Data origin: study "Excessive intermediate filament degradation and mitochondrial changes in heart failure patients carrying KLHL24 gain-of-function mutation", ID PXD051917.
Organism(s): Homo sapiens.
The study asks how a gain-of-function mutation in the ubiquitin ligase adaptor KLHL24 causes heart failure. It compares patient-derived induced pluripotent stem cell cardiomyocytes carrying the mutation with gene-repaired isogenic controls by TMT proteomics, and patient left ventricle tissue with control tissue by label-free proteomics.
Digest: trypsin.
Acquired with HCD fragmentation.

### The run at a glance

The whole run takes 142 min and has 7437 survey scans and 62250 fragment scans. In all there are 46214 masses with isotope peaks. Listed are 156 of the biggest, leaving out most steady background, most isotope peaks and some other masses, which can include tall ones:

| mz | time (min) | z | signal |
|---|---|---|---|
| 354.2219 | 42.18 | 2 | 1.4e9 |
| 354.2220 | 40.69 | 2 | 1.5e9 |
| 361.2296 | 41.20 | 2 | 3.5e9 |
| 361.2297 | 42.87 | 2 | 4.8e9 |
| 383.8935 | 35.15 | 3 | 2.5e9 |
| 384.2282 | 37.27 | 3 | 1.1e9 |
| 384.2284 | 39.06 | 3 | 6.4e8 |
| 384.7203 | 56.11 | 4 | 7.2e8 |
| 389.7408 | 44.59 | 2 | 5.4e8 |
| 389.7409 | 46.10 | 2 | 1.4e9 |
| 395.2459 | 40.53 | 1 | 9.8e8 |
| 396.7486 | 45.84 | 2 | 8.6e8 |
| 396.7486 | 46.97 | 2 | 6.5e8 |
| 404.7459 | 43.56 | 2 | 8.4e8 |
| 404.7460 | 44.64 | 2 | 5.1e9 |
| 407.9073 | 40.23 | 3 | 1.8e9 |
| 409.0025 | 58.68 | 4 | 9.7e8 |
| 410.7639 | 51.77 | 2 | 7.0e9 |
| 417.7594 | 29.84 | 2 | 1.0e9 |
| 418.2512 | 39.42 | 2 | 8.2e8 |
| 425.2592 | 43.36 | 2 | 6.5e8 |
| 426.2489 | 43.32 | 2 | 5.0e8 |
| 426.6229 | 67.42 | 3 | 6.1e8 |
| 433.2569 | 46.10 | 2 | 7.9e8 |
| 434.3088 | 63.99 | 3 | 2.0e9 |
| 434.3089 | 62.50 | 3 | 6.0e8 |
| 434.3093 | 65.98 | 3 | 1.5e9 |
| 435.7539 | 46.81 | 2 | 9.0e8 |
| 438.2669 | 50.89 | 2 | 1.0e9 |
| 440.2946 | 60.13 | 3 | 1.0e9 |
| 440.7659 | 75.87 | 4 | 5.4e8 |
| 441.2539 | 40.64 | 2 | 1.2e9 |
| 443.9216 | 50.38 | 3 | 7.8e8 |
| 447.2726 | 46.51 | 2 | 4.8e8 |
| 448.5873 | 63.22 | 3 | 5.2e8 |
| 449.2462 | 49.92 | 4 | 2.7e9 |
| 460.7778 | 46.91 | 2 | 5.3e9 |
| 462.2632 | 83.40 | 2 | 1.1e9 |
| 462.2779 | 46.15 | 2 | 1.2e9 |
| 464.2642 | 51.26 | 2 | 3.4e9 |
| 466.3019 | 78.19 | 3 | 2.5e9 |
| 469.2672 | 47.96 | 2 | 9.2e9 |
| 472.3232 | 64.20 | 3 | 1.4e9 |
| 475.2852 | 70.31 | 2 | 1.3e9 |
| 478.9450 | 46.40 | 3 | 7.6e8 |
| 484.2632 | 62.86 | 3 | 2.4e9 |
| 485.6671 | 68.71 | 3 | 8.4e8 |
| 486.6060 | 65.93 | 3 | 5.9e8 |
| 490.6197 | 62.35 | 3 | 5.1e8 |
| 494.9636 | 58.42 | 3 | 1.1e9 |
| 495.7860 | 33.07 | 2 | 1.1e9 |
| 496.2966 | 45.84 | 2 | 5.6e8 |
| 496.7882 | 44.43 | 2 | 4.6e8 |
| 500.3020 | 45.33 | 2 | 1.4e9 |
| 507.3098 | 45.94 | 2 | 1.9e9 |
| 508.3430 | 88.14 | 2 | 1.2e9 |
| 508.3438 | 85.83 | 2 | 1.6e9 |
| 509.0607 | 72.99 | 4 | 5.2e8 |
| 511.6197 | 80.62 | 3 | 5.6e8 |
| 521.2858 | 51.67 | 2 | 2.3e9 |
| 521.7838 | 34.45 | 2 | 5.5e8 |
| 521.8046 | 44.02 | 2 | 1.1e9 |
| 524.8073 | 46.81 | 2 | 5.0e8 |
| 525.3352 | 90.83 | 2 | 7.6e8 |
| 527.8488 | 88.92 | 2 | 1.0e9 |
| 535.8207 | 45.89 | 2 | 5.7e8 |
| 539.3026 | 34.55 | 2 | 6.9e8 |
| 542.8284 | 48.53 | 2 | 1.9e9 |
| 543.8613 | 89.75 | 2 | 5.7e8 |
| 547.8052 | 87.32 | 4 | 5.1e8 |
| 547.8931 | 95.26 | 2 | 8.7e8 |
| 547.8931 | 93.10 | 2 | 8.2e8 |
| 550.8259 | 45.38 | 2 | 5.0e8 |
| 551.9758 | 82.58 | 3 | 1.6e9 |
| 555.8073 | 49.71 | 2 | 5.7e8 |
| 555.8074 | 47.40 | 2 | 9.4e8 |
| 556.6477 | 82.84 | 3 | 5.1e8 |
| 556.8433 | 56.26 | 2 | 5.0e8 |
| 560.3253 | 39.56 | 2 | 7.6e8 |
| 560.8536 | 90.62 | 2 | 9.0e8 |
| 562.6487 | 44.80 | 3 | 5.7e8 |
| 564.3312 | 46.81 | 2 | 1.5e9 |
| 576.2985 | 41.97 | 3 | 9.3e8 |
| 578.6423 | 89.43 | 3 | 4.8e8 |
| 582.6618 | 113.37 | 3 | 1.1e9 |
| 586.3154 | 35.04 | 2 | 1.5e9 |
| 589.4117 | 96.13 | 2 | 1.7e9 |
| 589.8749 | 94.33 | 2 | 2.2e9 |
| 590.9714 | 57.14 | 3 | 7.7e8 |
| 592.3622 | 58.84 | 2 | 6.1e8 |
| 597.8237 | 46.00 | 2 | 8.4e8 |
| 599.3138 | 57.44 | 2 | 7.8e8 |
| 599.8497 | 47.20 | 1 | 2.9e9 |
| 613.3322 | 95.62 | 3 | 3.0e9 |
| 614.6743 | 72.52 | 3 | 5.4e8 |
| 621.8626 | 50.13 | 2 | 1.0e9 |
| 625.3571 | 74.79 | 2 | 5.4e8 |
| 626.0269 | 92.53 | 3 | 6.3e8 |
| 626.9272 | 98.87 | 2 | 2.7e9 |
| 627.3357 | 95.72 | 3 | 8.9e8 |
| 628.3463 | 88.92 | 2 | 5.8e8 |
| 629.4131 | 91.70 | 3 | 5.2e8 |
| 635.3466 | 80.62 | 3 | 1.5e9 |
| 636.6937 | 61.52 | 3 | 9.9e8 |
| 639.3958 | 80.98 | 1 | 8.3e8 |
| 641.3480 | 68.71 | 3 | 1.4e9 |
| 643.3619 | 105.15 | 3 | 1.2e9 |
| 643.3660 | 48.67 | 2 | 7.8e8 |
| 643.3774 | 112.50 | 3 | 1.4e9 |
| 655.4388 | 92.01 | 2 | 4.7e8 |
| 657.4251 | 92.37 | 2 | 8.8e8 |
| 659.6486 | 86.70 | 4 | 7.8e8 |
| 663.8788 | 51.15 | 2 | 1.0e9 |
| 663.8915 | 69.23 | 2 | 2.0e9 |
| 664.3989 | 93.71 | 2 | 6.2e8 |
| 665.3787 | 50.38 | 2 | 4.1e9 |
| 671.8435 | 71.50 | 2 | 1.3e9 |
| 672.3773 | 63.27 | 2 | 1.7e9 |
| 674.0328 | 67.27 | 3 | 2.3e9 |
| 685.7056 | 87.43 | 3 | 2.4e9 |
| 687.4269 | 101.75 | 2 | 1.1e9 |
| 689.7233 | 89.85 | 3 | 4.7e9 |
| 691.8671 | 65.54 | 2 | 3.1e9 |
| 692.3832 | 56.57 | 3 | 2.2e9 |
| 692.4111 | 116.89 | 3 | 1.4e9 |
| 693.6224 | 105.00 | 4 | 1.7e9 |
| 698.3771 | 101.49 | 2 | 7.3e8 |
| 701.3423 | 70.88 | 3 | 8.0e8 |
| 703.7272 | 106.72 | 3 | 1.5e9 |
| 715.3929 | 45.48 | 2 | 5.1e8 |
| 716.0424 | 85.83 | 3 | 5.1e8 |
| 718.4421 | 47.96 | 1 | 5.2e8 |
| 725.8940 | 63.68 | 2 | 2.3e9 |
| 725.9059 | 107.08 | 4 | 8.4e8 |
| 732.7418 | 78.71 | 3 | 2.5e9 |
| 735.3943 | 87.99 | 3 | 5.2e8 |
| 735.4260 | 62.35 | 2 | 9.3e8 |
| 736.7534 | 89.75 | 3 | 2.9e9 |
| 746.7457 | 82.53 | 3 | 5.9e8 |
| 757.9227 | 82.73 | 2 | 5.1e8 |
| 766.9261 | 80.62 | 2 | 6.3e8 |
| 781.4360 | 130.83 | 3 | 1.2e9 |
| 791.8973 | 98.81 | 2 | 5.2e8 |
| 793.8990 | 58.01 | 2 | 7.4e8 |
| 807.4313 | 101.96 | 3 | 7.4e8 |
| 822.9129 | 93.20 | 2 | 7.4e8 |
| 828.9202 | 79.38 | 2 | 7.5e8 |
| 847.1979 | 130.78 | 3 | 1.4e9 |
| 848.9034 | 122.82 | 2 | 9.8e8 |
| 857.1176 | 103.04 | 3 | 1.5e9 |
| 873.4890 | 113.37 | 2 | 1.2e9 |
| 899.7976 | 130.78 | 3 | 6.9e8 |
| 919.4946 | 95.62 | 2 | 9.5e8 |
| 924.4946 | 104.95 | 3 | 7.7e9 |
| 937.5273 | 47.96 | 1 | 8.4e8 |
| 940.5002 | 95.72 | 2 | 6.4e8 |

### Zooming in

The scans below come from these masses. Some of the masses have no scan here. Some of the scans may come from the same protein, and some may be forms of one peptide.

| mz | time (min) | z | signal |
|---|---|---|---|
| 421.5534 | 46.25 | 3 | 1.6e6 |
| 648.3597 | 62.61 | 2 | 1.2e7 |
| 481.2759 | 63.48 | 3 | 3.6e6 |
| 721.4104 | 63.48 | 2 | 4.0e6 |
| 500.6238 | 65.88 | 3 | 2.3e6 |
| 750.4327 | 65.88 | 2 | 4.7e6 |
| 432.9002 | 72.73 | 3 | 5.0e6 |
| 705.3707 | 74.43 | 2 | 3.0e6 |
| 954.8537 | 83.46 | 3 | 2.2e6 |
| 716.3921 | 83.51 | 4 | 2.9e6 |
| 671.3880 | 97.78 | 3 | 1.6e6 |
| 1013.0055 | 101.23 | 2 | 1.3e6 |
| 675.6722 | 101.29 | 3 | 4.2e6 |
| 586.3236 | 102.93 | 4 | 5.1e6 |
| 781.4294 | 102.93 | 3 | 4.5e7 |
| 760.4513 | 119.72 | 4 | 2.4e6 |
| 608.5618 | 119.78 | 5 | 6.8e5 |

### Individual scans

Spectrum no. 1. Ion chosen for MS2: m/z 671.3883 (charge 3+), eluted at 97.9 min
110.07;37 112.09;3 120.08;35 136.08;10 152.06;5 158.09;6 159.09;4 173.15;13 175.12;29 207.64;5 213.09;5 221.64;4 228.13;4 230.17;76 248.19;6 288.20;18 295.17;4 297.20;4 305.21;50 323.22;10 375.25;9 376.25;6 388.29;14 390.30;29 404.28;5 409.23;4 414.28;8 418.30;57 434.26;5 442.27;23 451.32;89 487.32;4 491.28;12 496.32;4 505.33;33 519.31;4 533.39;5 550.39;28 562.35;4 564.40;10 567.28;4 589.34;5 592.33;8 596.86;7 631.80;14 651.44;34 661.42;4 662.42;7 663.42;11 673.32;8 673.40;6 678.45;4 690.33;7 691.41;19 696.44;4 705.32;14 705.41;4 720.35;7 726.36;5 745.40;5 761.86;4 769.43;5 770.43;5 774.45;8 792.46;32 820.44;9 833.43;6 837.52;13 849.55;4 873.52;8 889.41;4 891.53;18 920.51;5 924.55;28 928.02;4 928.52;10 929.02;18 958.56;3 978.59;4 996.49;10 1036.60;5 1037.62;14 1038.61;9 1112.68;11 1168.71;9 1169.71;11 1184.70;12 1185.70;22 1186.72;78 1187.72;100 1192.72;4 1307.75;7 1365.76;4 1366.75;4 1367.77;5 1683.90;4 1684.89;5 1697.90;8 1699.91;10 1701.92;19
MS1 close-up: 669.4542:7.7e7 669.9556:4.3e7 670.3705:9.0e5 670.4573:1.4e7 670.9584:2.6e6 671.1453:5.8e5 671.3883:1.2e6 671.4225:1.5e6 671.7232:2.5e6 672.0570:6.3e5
First choice: [+304.2071]-ADTIDTIEK[+304.2071]EIR 0.90
Fragment ions: 305.21 = cleaved tag, 175.12 = y1, 288.20 = y2, 491.28 = b2, 820.44 = b5, 592.33 = b3, 596.86 = y7^2, 1307.75 = y8, 376.25 = b1, 158.09 = y1-NH3, 1192.72 = y7, 978.59 = y5, 849.55 = y4, 705.41 = b4, 112.09 = R-NH3 immonium

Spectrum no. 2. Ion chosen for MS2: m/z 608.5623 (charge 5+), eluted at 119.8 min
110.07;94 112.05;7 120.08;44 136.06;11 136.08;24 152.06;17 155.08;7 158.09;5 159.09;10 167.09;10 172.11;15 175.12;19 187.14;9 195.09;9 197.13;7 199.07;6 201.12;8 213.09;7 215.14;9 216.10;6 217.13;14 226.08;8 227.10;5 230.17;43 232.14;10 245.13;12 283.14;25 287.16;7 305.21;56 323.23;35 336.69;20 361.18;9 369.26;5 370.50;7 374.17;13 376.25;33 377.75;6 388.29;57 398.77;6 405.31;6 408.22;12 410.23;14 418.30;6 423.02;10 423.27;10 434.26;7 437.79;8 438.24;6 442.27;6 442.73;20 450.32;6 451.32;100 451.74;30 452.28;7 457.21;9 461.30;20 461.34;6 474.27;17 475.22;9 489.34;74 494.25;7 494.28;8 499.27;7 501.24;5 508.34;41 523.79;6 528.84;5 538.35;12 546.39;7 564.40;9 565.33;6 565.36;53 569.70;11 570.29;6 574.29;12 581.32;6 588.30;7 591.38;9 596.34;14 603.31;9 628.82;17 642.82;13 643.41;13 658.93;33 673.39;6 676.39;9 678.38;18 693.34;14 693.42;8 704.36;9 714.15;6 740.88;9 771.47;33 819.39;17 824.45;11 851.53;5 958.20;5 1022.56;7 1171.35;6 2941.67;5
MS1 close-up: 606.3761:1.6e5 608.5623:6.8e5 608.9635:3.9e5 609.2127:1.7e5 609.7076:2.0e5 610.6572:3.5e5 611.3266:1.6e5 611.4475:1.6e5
First choice: [+304.2071]-ALPGQLK[+304.2071]PFETLLSQNQGGK[+304.2071] 0.99
Fragment ions: 451.32 = y1, 489.34 = b2, 305.21 = cleaved tag, 565.36 = y3, 120.08 = F immonium, 508.34 = y2, 376.25 = b1, 658.93 = b7^2, 771.47 = b5, 283.14 = int(PGQ), 643.41 = b4, 374.17 = int(PFE), 475.22 = int(PFET), 676.39 = y4-NH3, 693.42 = y4, 588.30 = int(PFETL), 1022.56 = y7, 461.34 = a2

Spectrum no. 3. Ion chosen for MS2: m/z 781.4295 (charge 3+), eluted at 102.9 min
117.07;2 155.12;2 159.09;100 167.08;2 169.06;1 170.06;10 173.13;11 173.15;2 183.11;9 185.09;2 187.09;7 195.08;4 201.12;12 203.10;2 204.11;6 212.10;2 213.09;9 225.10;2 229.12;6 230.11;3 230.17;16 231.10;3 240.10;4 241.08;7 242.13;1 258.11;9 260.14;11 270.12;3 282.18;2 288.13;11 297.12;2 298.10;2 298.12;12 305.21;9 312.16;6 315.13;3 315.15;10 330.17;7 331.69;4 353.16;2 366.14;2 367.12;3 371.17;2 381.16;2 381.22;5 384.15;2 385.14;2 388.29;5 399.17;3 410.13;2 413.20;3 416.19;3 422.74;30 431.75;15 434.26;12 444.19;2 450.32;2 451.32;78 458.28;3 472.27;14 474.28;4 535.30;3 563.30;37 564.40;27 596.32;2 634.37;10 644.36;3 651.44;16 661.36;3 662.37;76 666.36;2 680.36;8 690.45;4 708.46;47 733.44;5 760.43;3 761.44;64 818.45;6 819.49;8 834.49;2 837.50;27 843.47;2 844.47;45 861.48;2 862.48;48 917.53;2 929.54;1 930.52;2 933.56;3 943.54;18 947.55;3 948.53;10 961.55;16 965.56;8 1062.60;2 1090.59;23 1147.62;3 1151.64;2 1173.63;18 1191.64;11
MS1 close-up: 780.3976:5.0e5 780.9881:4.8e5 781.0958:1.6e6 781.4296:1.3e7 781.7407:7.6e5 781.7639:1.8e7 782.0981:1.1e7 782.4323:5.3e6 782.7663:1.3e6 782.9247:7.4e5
First choice: [+304.2071]-EEVVTVETWQEGSLK[+304.2071] 0.99
Fragment ions: 159.09 = W immonium, 451.32 = y1, 662.37 = b3, 761.44 = b4, 862.48 = b5, 708.46 = y4, 844.47 = b5-H2O, 563.30 = b2, 837.50 = y5, 564.40 = y2, 1090.59 = b7, 1173.63 = b8-H2O, 943.54 = b6-H2O, 651.44 = y3, 961.55 = b6, 201.12 = int(VT), 434.26 = b1, 1191.64 = b8, 173.13 = int(VT-CO), 288.13 = int(TW), 260.14 = int(TW-CO), 315.15 = int(WQ), 634.37 = a3, 948.53 = y6-NH3, 258.11 = int(QE), 213.09 = int(ET-H2O), 305.21 = cleaved tag, 183.11 = int(VT-H2O), 965.56 = y6, 819.49 = y5-H2O, 330.17 = int(TVE), 229.12 = int(EV), 312.16 = int(TVE-H2O), 733.44 = a4, 690.45 = y4-H2O, 240.10 = int(QE-H2O), 474.28 = y6-H2O^2, 947.55 = y6-H2O, 933.56 = a6, 535.30 = a2, 230.11 = int(QE-CO), 416.19 = int(TWQ), 270.12 = int(TW-H2O), 315.13 = int(QEG), 231.10 = int(ET), 644.36 = b3-H2O, 444.19 = int(WQE), 834.49 = a5, 1151.64 = y7, 1062.60 = a7, 297.12 = int(QEG-H2O), 203.10 = int(ET-CO)

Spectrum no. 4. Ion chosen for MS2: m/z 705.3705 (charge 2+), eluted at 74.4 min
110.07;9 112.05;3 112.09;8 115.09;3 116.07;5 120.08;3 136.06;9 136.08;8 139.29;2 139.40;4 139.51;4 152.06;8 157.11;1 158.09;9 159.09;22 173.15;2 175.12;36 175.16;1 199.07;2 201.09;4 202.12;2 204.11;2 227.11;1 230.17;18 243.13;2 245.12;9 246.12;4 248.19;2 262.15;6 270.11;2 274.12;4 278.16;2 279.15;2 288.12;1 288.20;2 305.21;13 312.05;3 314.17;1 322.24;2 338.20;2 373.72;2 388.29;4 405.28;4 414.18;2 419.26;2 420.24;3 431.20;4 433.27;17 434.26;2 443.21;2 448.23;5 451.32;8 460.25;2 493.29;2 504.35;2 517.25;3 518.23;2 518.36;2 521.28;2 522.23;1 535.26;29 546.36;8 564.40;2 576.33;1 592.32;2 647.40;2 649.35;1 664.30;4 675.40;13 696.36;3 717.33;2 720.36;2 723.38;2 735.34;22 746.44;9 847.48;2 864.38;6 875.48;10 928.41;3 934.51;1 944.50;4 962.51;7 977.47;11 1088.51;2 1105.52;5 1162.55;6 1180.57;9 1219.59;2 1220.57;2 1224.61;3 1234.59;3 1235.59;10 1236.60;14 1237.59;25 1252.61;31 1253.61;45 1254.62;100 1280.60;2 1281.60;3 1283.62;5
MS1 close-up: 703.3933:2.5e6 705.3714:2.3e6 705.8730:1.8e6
First choice: [+304.2071]-QLEAESWSR 0.99
Fragment ions: 175.12 = y1, 535.26 = y4, 735.34 = y6, 159.09 = W immonium, 433.27 = b1, 305.21 = cleaved tag, 675.40 = b3, 977.47 = y8, 875.48 = b5, 158.09 = y1-NH3, 245.12 = y2-NH3, 746.44 = b4, 112.09 = R-NH3 immonium, 546.36 = b2, 962.51 = b6, 864.38 = y7, 262.15 = y2, 448.23 = y3, 405.28 = a1, 944.50 = b6-H2O, 431.20 = y3-NH3, 664.30 = y5, 517.25 = y4-H2O, 696.36 = precursor-H2O^2, 518.23 = y4-NH3, 443.21 = int(LEAE), 647.40 = a3, 847.48 = a5, 518.36 = a2, 270.11 = int(AES-H2O), 717.33 = y6-H2O, 288.12 = int(AES), 314.17 = int(LEA), 934.51 = a6, 157.11 = y1-H2O

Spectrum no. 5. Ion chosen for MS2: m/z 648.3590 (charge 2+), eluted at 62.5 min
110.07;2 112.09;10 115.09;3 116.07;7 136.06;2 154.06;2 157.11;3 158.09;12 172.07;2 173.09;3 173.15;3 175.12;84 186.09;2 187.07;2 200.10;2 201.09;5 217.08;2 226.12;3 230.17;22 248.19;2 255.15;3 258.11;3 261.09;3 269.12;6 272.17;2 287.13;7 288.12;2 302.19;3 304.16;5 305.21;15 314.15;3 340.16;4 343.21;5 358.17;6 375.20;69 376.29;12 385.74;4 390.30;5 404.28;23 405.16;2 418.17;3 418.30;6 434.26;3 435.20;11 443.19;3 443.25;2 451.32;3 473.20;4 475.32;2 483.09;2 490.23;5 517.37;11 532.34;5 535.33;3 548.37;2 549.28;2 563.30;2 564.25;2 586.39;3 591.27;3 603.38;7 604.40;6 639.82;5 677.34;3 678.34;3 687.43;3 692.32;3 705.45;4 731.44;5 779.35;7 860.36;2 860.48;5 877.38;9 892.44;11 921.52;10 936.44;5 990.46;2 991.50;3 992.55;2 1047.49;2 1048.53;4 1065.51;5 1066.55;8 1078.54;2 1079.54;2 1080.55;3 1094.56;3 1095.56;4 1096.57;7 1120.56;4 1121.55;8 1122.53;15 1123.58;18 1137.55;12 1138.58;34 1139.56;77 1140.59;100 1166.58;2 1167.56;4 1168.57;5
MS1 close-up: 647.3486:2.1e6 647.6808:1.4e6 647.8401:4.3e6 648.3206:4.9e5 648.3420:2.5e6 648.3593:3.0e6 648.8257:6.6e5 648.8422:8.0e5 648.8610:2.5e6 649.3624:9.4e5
First choice: [+304.2071]-VISTTDAER 0.99
Fragment ions: 175.12 = y1, 375.20 = y3, 404.28 = b1, 305.21 = cleaved tag, 158.09 = y1-NH3, 376.29 = a1, 517.37 = b2, 892.44 = y8, 921.52 = b6, 112.09 = R-NH3 immonium, 287.13 = y2-NH3, 779.35 = y7, 604.40 = b3, 358.17 = y3-NH3, 304.16 = y2, 490.23 = y4, 473.20 = y4-NH3, 705.45 = b4, 692.32 = y6, 586.39 = b3-H2O, 591.27 = y5, 687.43 = b4-H2O, 157.11 = y1-H2O, 405.16 = int(STTD), 288.12 = int(TDA), 992.55 = b7

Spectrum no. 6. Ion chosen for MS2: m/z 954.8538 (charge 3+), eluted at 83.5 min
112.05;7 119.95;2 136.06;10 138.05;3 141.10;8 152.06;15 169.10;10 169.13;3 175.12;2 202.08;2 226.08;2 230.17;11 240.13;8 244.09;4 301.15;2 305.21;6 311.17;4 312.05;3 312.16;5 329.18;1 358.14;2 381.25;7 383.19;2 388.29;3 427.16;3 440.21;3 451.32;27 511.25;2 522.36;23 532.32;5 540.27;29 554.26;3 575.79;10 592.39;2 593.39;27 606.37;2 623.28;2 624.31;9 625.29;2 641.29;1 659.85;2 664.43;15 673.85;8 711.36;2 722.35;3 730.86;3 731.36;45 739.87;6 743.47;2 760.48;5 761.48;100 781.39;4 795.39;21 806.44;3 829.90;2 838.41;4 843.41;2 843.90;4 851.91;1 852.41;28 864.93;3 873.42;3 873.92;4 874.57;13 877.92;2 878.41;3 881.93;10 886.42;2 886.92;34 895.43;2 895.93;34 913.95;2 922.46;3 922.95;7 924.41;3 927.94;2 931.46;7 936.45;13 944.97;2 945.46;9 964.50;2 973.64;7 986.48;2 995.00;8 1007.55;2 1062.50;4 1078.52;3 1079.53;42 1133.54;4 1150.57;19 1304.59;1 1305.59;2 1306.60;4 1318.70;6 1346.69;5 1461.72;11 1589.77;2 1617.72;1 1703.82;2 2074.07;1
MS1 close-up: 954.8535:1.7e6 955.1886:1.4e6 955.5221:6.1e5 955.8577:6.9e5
First choice: [+304.2071]-SREESADAPVDQNSVVIPAAAK[+304.2071] 0.99
Fragment ions: 761.48 = y5, 731.36 = b11^2, 1079.53 = b7, 895.93 = b14^2, 886.92 = b14-H2O^2, 540.27 = b7^2, 852.41 = b13^2, 593.39 = y3, 451.32 = y1, 522.36 = y2, 795.39 = b12^2, 1150.57 = b8, 664.43 = y4, 874.57 = y6, 936.45 = b15-H2O^2, 1461.72 = b11, 575.79 = b8^2, 169.10 = int(AP), 945.46 = b15^2, 624.31 = b9^2, 141.10 = int(AP-CO), 995.00 = b16^2, 673.85 = b10^2, 240.13 = int(PAA), 381.25 = y5^2, 973.64 = y7, 305.21 = cleaved tag, 1318.70 = a10, 1346.69 = b10, 312.16 = int(PVD), 1133.54 = b8-NH3, 244.09 = int(DQ), 311.17 = int(PAAA), 1062.50 = b7-NH3, 843.90 = b13-NH3^2, 722.35 = b11-H2O^2, 440.21 = int(PVDQ), 806.44 = b4, 554.26 = int(PVDQN), 301.15 = int(NSV), 843.41 = b13-H2O^2, 202.08 = int(NS), 986.48 = b16-NH3^2, 1589.77 = b12, 358.14 = int(DQN), 964.50 = b6, 383.19 = int(DAPV), 1703.82 = b13, 641.29 = int(PVDQNS)

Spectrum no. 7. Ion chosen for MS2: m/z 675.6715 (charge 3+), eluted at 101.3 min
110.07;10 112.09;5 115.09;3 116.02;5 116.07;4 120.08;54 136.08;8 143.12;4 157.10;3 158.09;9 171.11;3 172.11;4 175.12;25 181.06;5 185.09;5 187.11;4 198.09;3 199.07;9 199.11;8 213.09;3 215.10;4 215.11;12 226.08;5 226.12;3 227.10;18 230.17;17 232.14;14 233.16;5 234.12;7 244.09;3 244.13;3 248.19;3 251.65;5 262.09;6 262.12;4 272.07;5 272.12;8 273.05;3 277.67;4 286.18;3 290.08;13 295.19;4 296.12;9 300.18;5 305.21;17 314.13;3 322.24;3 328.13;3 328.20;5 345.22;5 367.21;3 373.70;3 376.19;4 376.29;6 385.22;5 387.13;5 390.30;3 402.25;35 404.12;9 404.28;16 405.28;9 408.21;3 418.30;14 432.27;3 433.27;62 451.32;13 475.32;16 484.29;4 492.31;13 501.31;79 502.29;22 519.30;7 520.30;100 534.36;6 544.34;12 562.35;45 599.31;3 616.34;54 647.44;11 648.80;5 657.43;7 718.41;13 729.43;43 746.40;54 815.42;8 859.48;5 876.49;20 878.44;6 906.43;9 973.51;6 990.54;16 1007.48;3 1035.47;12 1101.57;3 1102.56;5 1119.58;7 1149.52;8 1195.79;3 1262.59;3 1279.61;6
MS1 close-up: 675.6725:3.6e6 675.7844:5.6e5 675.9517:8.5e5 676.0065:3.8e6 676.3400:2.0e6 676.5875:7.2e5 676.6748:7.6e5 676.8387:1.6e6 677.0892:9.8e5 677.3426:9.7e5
First choice: [+304.2071]-QSPEC[+57.0215]ENFLDVGLGR 0.99
Fragment ions: 520.30 = b2, 501.31 = y5, 433.27 = b1, 616.34 = y6, 120.08 = F immonium, 746.40 = b4, 729.43 = y7, 402.25 = y4, 175.12 = y1, 502.29 = b2-H2O, 876.49 = y8, 227.10 = int(PE), 305.21 = cleaved tag, 990.54 = y9, 232.14 = y2, 290.08 = int(EC[+57.0215]), 718.41 = a4, 492.31 = a2, 1035.47 = b6, 215.11 = y2-NH3, 158.09 = y1-NH3, 906.43 = b5, 405.28 = a1, 296.12 = int(SPE-H2O), 404.12 = int(C[+57.0215]EN), 199.11 = int(PE-CO), 1149.52 = b7, 272.12 = int(DVG), 234.12 = int(NF-CO), 1119.58 = y10, 973.51 = y9-NH3, 262.09 = int(EC[+57.0215]-CO), 878.44 = a5, 1279.61 = y11, 387.13 = int(PEC[+57.0215]), 385.22 = y4-NH3, 112.09 = R-NH3 immonium, 272.07 = int(EC[+57.0215]-H2O), 226.08 = int(EN-H2O), 328.20 = y3-NH3, 185.09 = int(SP), 1102.56 = y10-NH3, 345.22 = y3, 262.12 = int(NF), 187.11 = int(DV-CO), 376.19 = int(FLD), 215.10 = int(DV), 143.12 = int(GL-CO), 484.29 = y5-NH3, 1262.59 = y11-NH3, 1101.57 = y10-H2O, 244.09 = int(EN), 171.11 = int(GL), 314.13 = int(SPE), 1007.48 = a6, 599.31 = y6-NH3, 157.10 = int(VG)

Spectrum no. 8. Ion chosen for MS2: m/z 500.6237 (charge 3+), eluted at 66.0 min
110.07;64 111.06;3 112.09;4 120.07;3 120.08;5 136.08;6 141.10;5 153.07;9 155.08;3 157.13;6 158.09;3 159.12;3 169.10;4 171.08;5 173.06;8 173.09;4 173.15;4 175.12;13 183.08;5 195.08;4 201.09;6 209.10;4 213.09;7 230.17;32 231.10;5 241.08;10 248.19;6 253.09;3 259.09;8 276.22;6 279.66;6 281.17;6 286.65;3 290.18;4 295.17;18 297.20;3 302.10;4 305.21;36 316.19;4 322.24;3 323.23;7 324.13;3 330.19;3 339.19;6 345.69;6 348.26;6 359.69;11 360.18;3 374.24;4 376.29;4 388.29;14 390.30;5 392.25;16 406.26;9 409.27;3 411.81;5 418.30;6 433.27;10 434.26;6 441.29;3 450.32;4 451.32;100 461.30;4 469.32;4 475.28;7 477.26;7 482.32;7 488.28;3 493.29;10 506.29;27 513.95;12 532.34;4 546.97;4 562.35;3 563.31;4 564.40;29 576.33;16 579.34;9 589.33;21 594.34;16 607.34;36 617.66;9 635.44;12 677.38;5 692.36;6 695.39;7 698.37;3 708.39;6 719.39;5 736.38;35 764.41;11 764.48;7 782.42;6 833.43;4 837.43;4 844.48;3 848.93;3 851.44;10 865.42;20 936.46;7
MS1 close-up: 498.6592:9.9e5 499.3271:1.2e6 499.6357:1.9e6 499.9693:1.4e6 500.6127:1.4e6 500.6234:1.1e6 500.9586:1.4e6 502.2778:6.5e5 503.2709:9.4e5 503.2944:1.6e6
First choice: [+304.2071]-SNTEEALK[+304.2071] 0.99
Fragment ions: 451.32 = y1, 305.21 = cleaved tag, 607.34 = b3, 736.38 = b4, 564.40 = y2, 506.29 = b2, 589.33 = b3-H2O, 865.42 = b5, 392.25 = b1, 635.44 = y3, 579.34 = a3, 936.46 = b6, 764.48 = y4, 708.39 = a4, 837.43 = a5, 374.24 = y4-NH3^2, 488.28 = b2-H2O

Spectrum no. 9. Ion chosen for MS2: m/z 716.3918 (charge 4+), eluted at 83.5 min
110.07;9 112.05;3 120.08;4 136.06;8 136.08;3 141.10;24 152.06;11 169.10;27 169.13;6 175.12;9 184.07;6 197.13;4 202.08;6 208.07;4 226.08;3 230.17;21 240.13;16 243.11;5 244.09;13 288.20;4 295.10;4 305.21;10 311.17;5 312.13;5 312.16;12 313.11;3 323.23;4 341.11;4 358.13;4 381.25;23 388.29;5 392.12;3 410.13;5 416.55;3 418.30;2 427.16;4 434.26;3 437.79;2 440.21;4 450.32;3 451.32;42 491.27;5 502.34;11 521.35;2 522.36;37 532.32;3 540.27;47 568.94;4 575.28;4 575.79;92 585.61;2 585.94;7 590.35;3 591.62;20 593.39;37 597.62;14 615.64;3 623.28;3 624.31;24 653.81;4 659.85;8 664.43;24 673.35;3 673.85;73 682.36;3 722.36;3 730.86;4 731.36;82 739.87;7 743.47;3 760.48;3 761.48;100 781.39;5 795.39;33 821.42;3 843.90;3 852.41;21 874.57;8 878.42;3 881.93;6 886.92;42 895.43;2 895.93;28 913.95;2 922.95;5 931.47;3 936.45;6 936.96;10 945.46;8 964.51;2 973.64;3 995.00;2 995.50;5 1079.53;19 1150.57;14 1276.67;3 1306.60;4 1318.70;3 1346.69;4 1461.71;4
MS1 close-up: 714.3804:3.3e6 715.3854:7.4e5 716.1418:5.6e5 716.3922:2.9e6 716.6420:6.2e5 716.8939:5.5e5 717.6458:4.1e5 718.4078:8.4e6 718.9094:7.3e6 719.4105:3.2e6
The same neutral mass as scan 6, at another charge and at about the same time. Recurring here: scan 6's y1, y2, y3, y4, y5, y5^2, y6 and y7.
First choice: [+304.2071]-SREESADAPVDQNSVVIPAAAK[+304.2071] 0.99
Fragment ions: 761.48 = y5, 575.79 = b8^2, 731.36 = b11^2, 673.85 = b10^2, 540.27 = b7^2, 451.32 = y1, 886.92 = b14-H2O^2, 522.36 = y2, 593.39 = y3, 795.39 = b12^2, 895.93 = b14^2, 169.10 = int(AP), 624.31 = b9^2, 141.10 = int(AP-CO), 664.43 = y4, 381.25 = y5^2, 852.41 = b13^2, 1079.53 = b7, 240.13 = int(PAA), 1150.57 = b8, 244.09 = int(DQ), 312.16 = int(PVD), 305.21 = cleaved tag, 936.96 = b15-NH3^2, 945.46 = b15^2, 874.57 = y6, 936.45 = b15-H2O^2, 202.08 = int(NS), 184.07 = int(NS-H2O), 169.13 = int(PV-CO), 243.11 = int(QN), 995.50 = b16^2 13C, 311.17 = int(PAAA), 1461.71 = b11, 440.21 = int(PVDQ), 197.13 = int(PV), 358.13 = int(DQN), 1346.69 = b10, 1318.70 = a10, 973.64 = y7, 843.90 = b13-NH3^2, 722.36 = b11-H2O^2, 437.79 = y6^2, 964.51 = b6, 995.00 = b16^2

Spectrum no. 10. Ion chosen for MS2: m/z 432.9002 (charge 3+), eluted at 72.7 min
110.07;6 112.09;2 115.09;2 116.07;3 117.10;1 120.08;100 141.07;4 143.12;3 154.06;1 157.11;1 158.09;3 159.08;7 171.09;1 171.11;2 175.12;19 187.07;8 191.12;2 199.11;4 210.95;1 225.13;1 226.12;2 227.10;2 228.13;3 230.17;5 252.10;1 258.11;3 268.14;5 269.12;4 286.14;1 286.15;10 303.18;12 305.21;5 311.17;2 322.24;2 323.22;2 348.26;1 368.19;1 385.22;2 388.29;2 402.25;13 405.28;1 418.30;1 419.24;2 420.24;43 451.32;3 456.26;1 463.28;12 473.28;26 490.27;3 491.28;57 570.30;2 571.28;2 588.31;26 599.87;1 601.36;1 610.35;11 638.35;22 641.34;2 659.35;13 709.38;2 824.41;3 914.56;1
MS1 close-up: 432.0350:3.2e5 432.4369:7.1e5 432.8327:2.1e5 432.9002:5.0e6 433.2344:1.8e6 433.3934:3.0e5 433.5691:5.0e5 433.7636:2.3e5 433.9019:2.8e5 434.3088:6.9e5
First choice: [+304.2071]-DAFADAVQR 0.99
Fragment ions: 120.08 = F immonium, 491.28 = b2, 420.24 = b1, 473.28 = y4, 588.31 = y5, 638.35 = b3, 175.12 = y1, 402.25 = y3, 659.35 = y6, 303.18 = y2, 463.28 = a2, 610.35 = a3, 286.15 = y2-NH3, 187.07 = int(AD), 159.08 = int(AD-CO), 305.21 = cleaved tag, 824.41 = b5, 258.11 = int(ADA), 158.09 = y1-NH3, 143.12 = int(AV-CO), 228.13 = int(VQ), 709.38 = b4, 112.09 = R-NH3 immonium, 641.34 = y6-H2O, 571.28 = y5-NH3, 171.11 = int(AV), 385.22 = y3-NH3, 570.30 = y5-H2O, 456.26 = y4-NH3, 157.11 = y1-H2O, 286.14 = int(DAV)

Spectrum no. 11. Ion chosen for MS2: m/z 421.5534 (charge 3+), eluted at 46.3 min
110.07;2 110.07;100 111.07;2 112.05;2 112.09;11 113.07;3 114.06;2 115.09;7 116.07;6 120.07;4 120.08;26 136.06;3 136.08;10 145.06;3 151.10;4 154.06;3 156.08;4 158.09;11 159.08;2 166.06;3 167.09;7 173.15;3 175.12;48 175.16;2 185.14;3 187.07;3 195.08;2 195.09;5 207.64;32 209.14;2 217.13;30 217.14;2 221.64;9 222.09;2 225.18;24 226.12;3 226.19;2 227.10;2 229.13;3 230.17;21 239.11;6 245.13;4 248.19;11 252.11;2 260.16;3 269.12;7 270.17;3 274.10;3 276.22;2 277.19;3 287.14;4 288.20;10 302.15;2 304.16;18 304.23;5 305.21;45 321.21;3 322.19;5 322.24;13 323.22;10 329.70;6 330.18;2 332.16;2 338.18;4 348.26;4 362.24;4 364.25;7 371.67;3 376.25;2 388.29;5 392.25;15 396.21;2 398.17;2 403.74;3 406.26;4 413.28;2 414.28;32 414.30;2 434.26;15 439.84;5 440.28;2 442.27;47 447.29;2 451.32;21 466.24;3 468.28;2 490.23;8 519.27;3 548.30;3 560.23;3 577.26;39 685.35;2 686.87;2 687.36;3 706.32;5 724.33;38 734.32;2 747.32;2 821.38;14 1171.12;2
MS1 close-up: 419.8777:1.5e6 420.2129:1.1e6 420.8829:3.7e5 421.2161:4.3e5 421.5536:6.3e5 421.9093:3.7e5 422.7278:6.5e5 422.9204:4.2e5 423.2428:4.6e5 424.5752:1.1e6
First choice: [+304.2071]-HPFSGEER 0.98
Fragment ions: 110.07 = H immonium, 175.12 = y1, 442.27 = b1, 305.21 = cleaved tag, 577.26 = y5, 724.33 = y6, 414.28 = a1, 217.13 = int(PF-CO), 120.08 = F immonium, 304.16 = y2, 821.38 = y7, 112.09 = R-NH3 immonium, 158.09 = y1-NH3, 221.64 = b1^2, 490.23 = y4, 706.32 = y6-H2O, 245.13 = int(PF), 287.14 = y2-NH3, 187.07 = int(GE), 274.10 = int(SGE), 270.17 = b2^2, 560.23 = y5-NH3, 145.06 = int(SG), 159.08 = int(GE-CO), 332.16 = int(PFS)

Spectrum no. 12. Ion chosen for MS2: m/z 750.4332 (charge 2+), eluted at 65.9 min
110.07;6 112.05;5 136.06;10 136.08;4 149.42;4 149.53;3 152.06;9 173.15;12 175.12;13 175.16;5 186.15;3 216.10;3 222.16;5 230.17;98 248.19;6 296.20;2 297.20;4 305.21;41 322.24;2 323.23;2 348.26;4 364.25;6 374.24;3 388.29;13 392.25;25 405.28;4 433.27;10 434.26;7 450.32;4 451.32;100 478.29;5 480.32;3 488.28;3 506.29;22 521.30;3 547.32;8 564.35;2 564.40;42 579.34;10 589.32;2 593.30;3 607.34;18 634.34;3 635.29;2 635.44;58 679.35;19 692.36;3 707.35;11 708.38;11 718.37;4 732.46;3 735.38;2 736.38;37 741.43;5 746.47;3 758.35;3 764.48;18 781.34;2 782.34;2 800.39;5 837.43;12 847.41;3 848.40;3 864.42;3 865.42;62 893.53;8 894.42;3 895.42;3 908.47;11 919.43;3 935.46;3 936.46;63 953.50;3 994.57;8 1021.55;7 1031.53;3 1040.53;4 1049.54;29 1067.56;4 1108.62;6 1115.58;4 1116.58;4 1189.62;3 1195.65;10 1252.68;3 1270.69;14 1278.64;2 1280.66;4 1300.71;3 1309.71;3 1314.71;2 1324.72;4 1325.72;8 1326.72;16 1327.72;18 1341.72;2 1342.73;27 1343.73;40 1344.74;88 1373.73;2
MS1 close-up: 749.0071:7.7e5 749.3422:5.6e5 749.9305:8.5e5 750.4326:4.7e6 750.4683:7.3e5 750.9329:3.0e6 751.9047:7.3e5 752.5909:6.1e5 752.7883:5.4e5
Same neutral mass as scan 8, in a different charge state and at about the same time. Recurring here: that scan's b3, b4, b5, b6, y1, y2, y3 and y4.
First choice: [+304.2071]-SNTEEALK[+304.2071] 0.99
Fragment ions: 451.32 = y1, 936.46 = b6, 865.42 = b5, 635.44 = y3, 564.40 = y2, 305.21 = cleaved tag, 736.38 = b4, 1049.54 = b7, 392.25 = b1, 506.29 = b2, 764.48 = y4, 607.34 = b3, 837.43 = a5, 908.47 = a6, 708.38 = a4, 579.34 = a3, 994.57 = y6, 893.53 = y5, 1021.55 = a7, 364.25 = a1, 1108.62 = y7, 741.43 = precursor-H2O^2, 478.29 = a2, 718.37 = b4-H2O, 374.24 = y4-NH3^2, 847.41 = b5-H2O, 1031.53 = b7-H2O, 919.43 = b6-NH3, 216.10 = int(NT), 848.40 = b5-NH3, 746.47 = y4-H2O, 488.28 = b2-H2O, 589.32 = b3-H2O

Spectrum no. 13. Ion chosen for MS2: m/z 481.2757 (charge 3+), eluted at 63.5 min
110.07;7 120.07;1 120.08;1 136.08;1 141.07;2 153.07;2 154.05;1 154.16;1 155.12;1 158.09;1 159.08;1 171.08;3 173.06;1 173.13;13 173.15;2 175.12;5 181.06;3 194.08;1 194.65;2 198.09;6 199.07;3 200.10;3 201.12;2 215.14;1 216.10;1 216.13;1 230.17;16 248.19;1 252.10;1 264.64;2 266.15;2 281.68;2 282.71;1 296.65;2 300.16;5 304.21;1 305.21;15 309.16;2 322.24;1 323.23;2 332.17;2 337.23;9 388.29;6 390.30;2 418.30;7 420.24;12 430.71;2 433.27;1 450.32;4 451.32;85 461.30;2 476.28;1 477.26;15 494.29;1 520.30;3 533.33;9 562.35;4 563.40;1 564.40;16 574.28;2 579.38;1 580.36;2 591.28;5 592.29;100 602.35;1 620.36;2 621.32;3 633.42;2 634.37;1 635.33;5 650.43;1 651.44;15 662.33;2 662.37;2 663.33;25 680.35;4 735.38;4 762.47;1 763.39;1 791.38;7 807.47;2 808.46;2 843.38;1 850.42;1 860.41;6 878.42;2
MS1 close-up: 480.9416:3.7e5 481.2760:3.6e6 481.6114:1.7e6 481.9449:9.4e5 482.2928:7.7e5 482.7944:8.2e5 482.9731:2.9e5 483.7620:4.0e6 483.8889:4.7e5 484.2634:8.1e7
First choice: [+304.2071]-DGDAQSLK[+304.2071] 0.99
Fragment ions: 592.29 = b3, 451.32 = y1, 663.33 = b4, 564.40 = y2, 651.44 = y3, 477.26 = b2, 305.21 = cleaved tag, 173.13 = int(SL-CO), 420.24 = b1, 791.38 = b5, 860.41 = b6-H2O, 198.09 = int(QS-H2O), 635.33 = a4, 200.10 = int(AQ), 878.42 = b6, 201.12 = int(SL), 574.28 = b3-H2O, 633.42 = y3-H2O, 762.47 = y4-NH3, 763.39 = a5, 282.71 = y2^2, 173.06 = int(GD), 850.42 = a6, 216.10 = int(QS)

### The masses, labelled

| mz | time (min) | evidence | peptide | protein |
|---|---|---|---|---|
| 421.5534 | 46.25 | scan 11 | [+304.2071]-HPFSGEER | AKAP13 |
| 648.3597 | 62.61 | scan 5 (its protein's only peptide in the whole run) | [+304.2071]-VISTTDAER | PGM3 (rests on one peptide) |
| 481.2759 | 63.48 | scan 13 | [+304.2071]-DGDAQSLK[+304.2071] | USP15 |
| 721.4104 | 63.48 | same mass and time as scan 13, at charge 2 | [+304.2071]-DGDAQSLK[+304.2071] | USP15 |
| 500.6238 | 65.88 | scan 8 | [+304.2071]-SNTEEALK[+304.2071] | AKAP13 |
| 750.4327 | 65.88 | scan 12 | [+304.2071]-SNTEEALK[+304.2071] | AKAP13 |
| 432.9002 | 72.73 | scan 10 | [+304.2071]-DAFADAVQR | KHSRP |
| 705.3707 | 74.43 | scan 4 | [+304.2071]-QLEAESWSR | AKAP13 |
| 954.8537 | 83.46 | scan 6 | [+304.2071]-SREESADAPVDQNSVVIPAAAK[+304.2071] | AKAP13 |
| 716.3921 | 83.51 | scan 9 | [+304.2071]-SREESADAPVDQNSVVIPAAAK[+304.2071] | AKAP13 |
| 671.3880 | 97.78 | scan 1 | [+304.2071]-ADTIDTIEK[+304.2071]EIR | USP15 |
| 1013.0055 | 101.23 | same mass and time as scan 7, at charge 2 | [+304.2071]-QSPEC[+57.0215]ENFLDVGLGR | AKAP13 |
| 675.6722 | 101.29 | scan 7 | [+304.2071]-QSPEC[+57.0215]ENFLDVGLGR | AKAP13 |
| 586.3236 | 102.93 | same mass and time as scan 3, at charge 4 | [+304.2071]-EEVVTVETWQEGSLK[+304.2071] | GSTP1 |
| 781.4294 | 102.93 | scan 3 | [+304.2071]-EEVVTVETWQEGSLK[+304.2071] | GSTP1 |
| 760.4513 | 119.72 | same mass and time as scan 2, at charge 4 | [+304.2071]-ALPGQLK[+304.2071]PFETLLSQNQGGK[+304.2071] | GSTP1 |
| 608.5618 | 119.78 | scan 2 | [+304.2071]-ALPGQLK[+304.2071]PFETLLSQNQGGK[+304.2071] | GSTP1 |

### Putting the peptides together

- Scans 1 and 13: 2 peptides of Ubiquitin carboxyl-terminal hydrolase 15 (USP15, Q9Y4E8). These scans cover residues 73-80 and 155-166 of its 981 residues.
- Scans 2 and 3: 2 peptides of Glutathione S-transferase P (GSTP1, P09211). These scans cover residues 31-45 and 122-141 of its 210 residues.
- Scans 4, 6, 7, 8, 9, 11 and 12: 5 peptides of A-kinase anchor protein 13 (AKAP13, Q12802). These scans cover residues 573-594, 1410-1424, 1632-1639, 1970-1978 and 2409-2416 of its 2813 residues.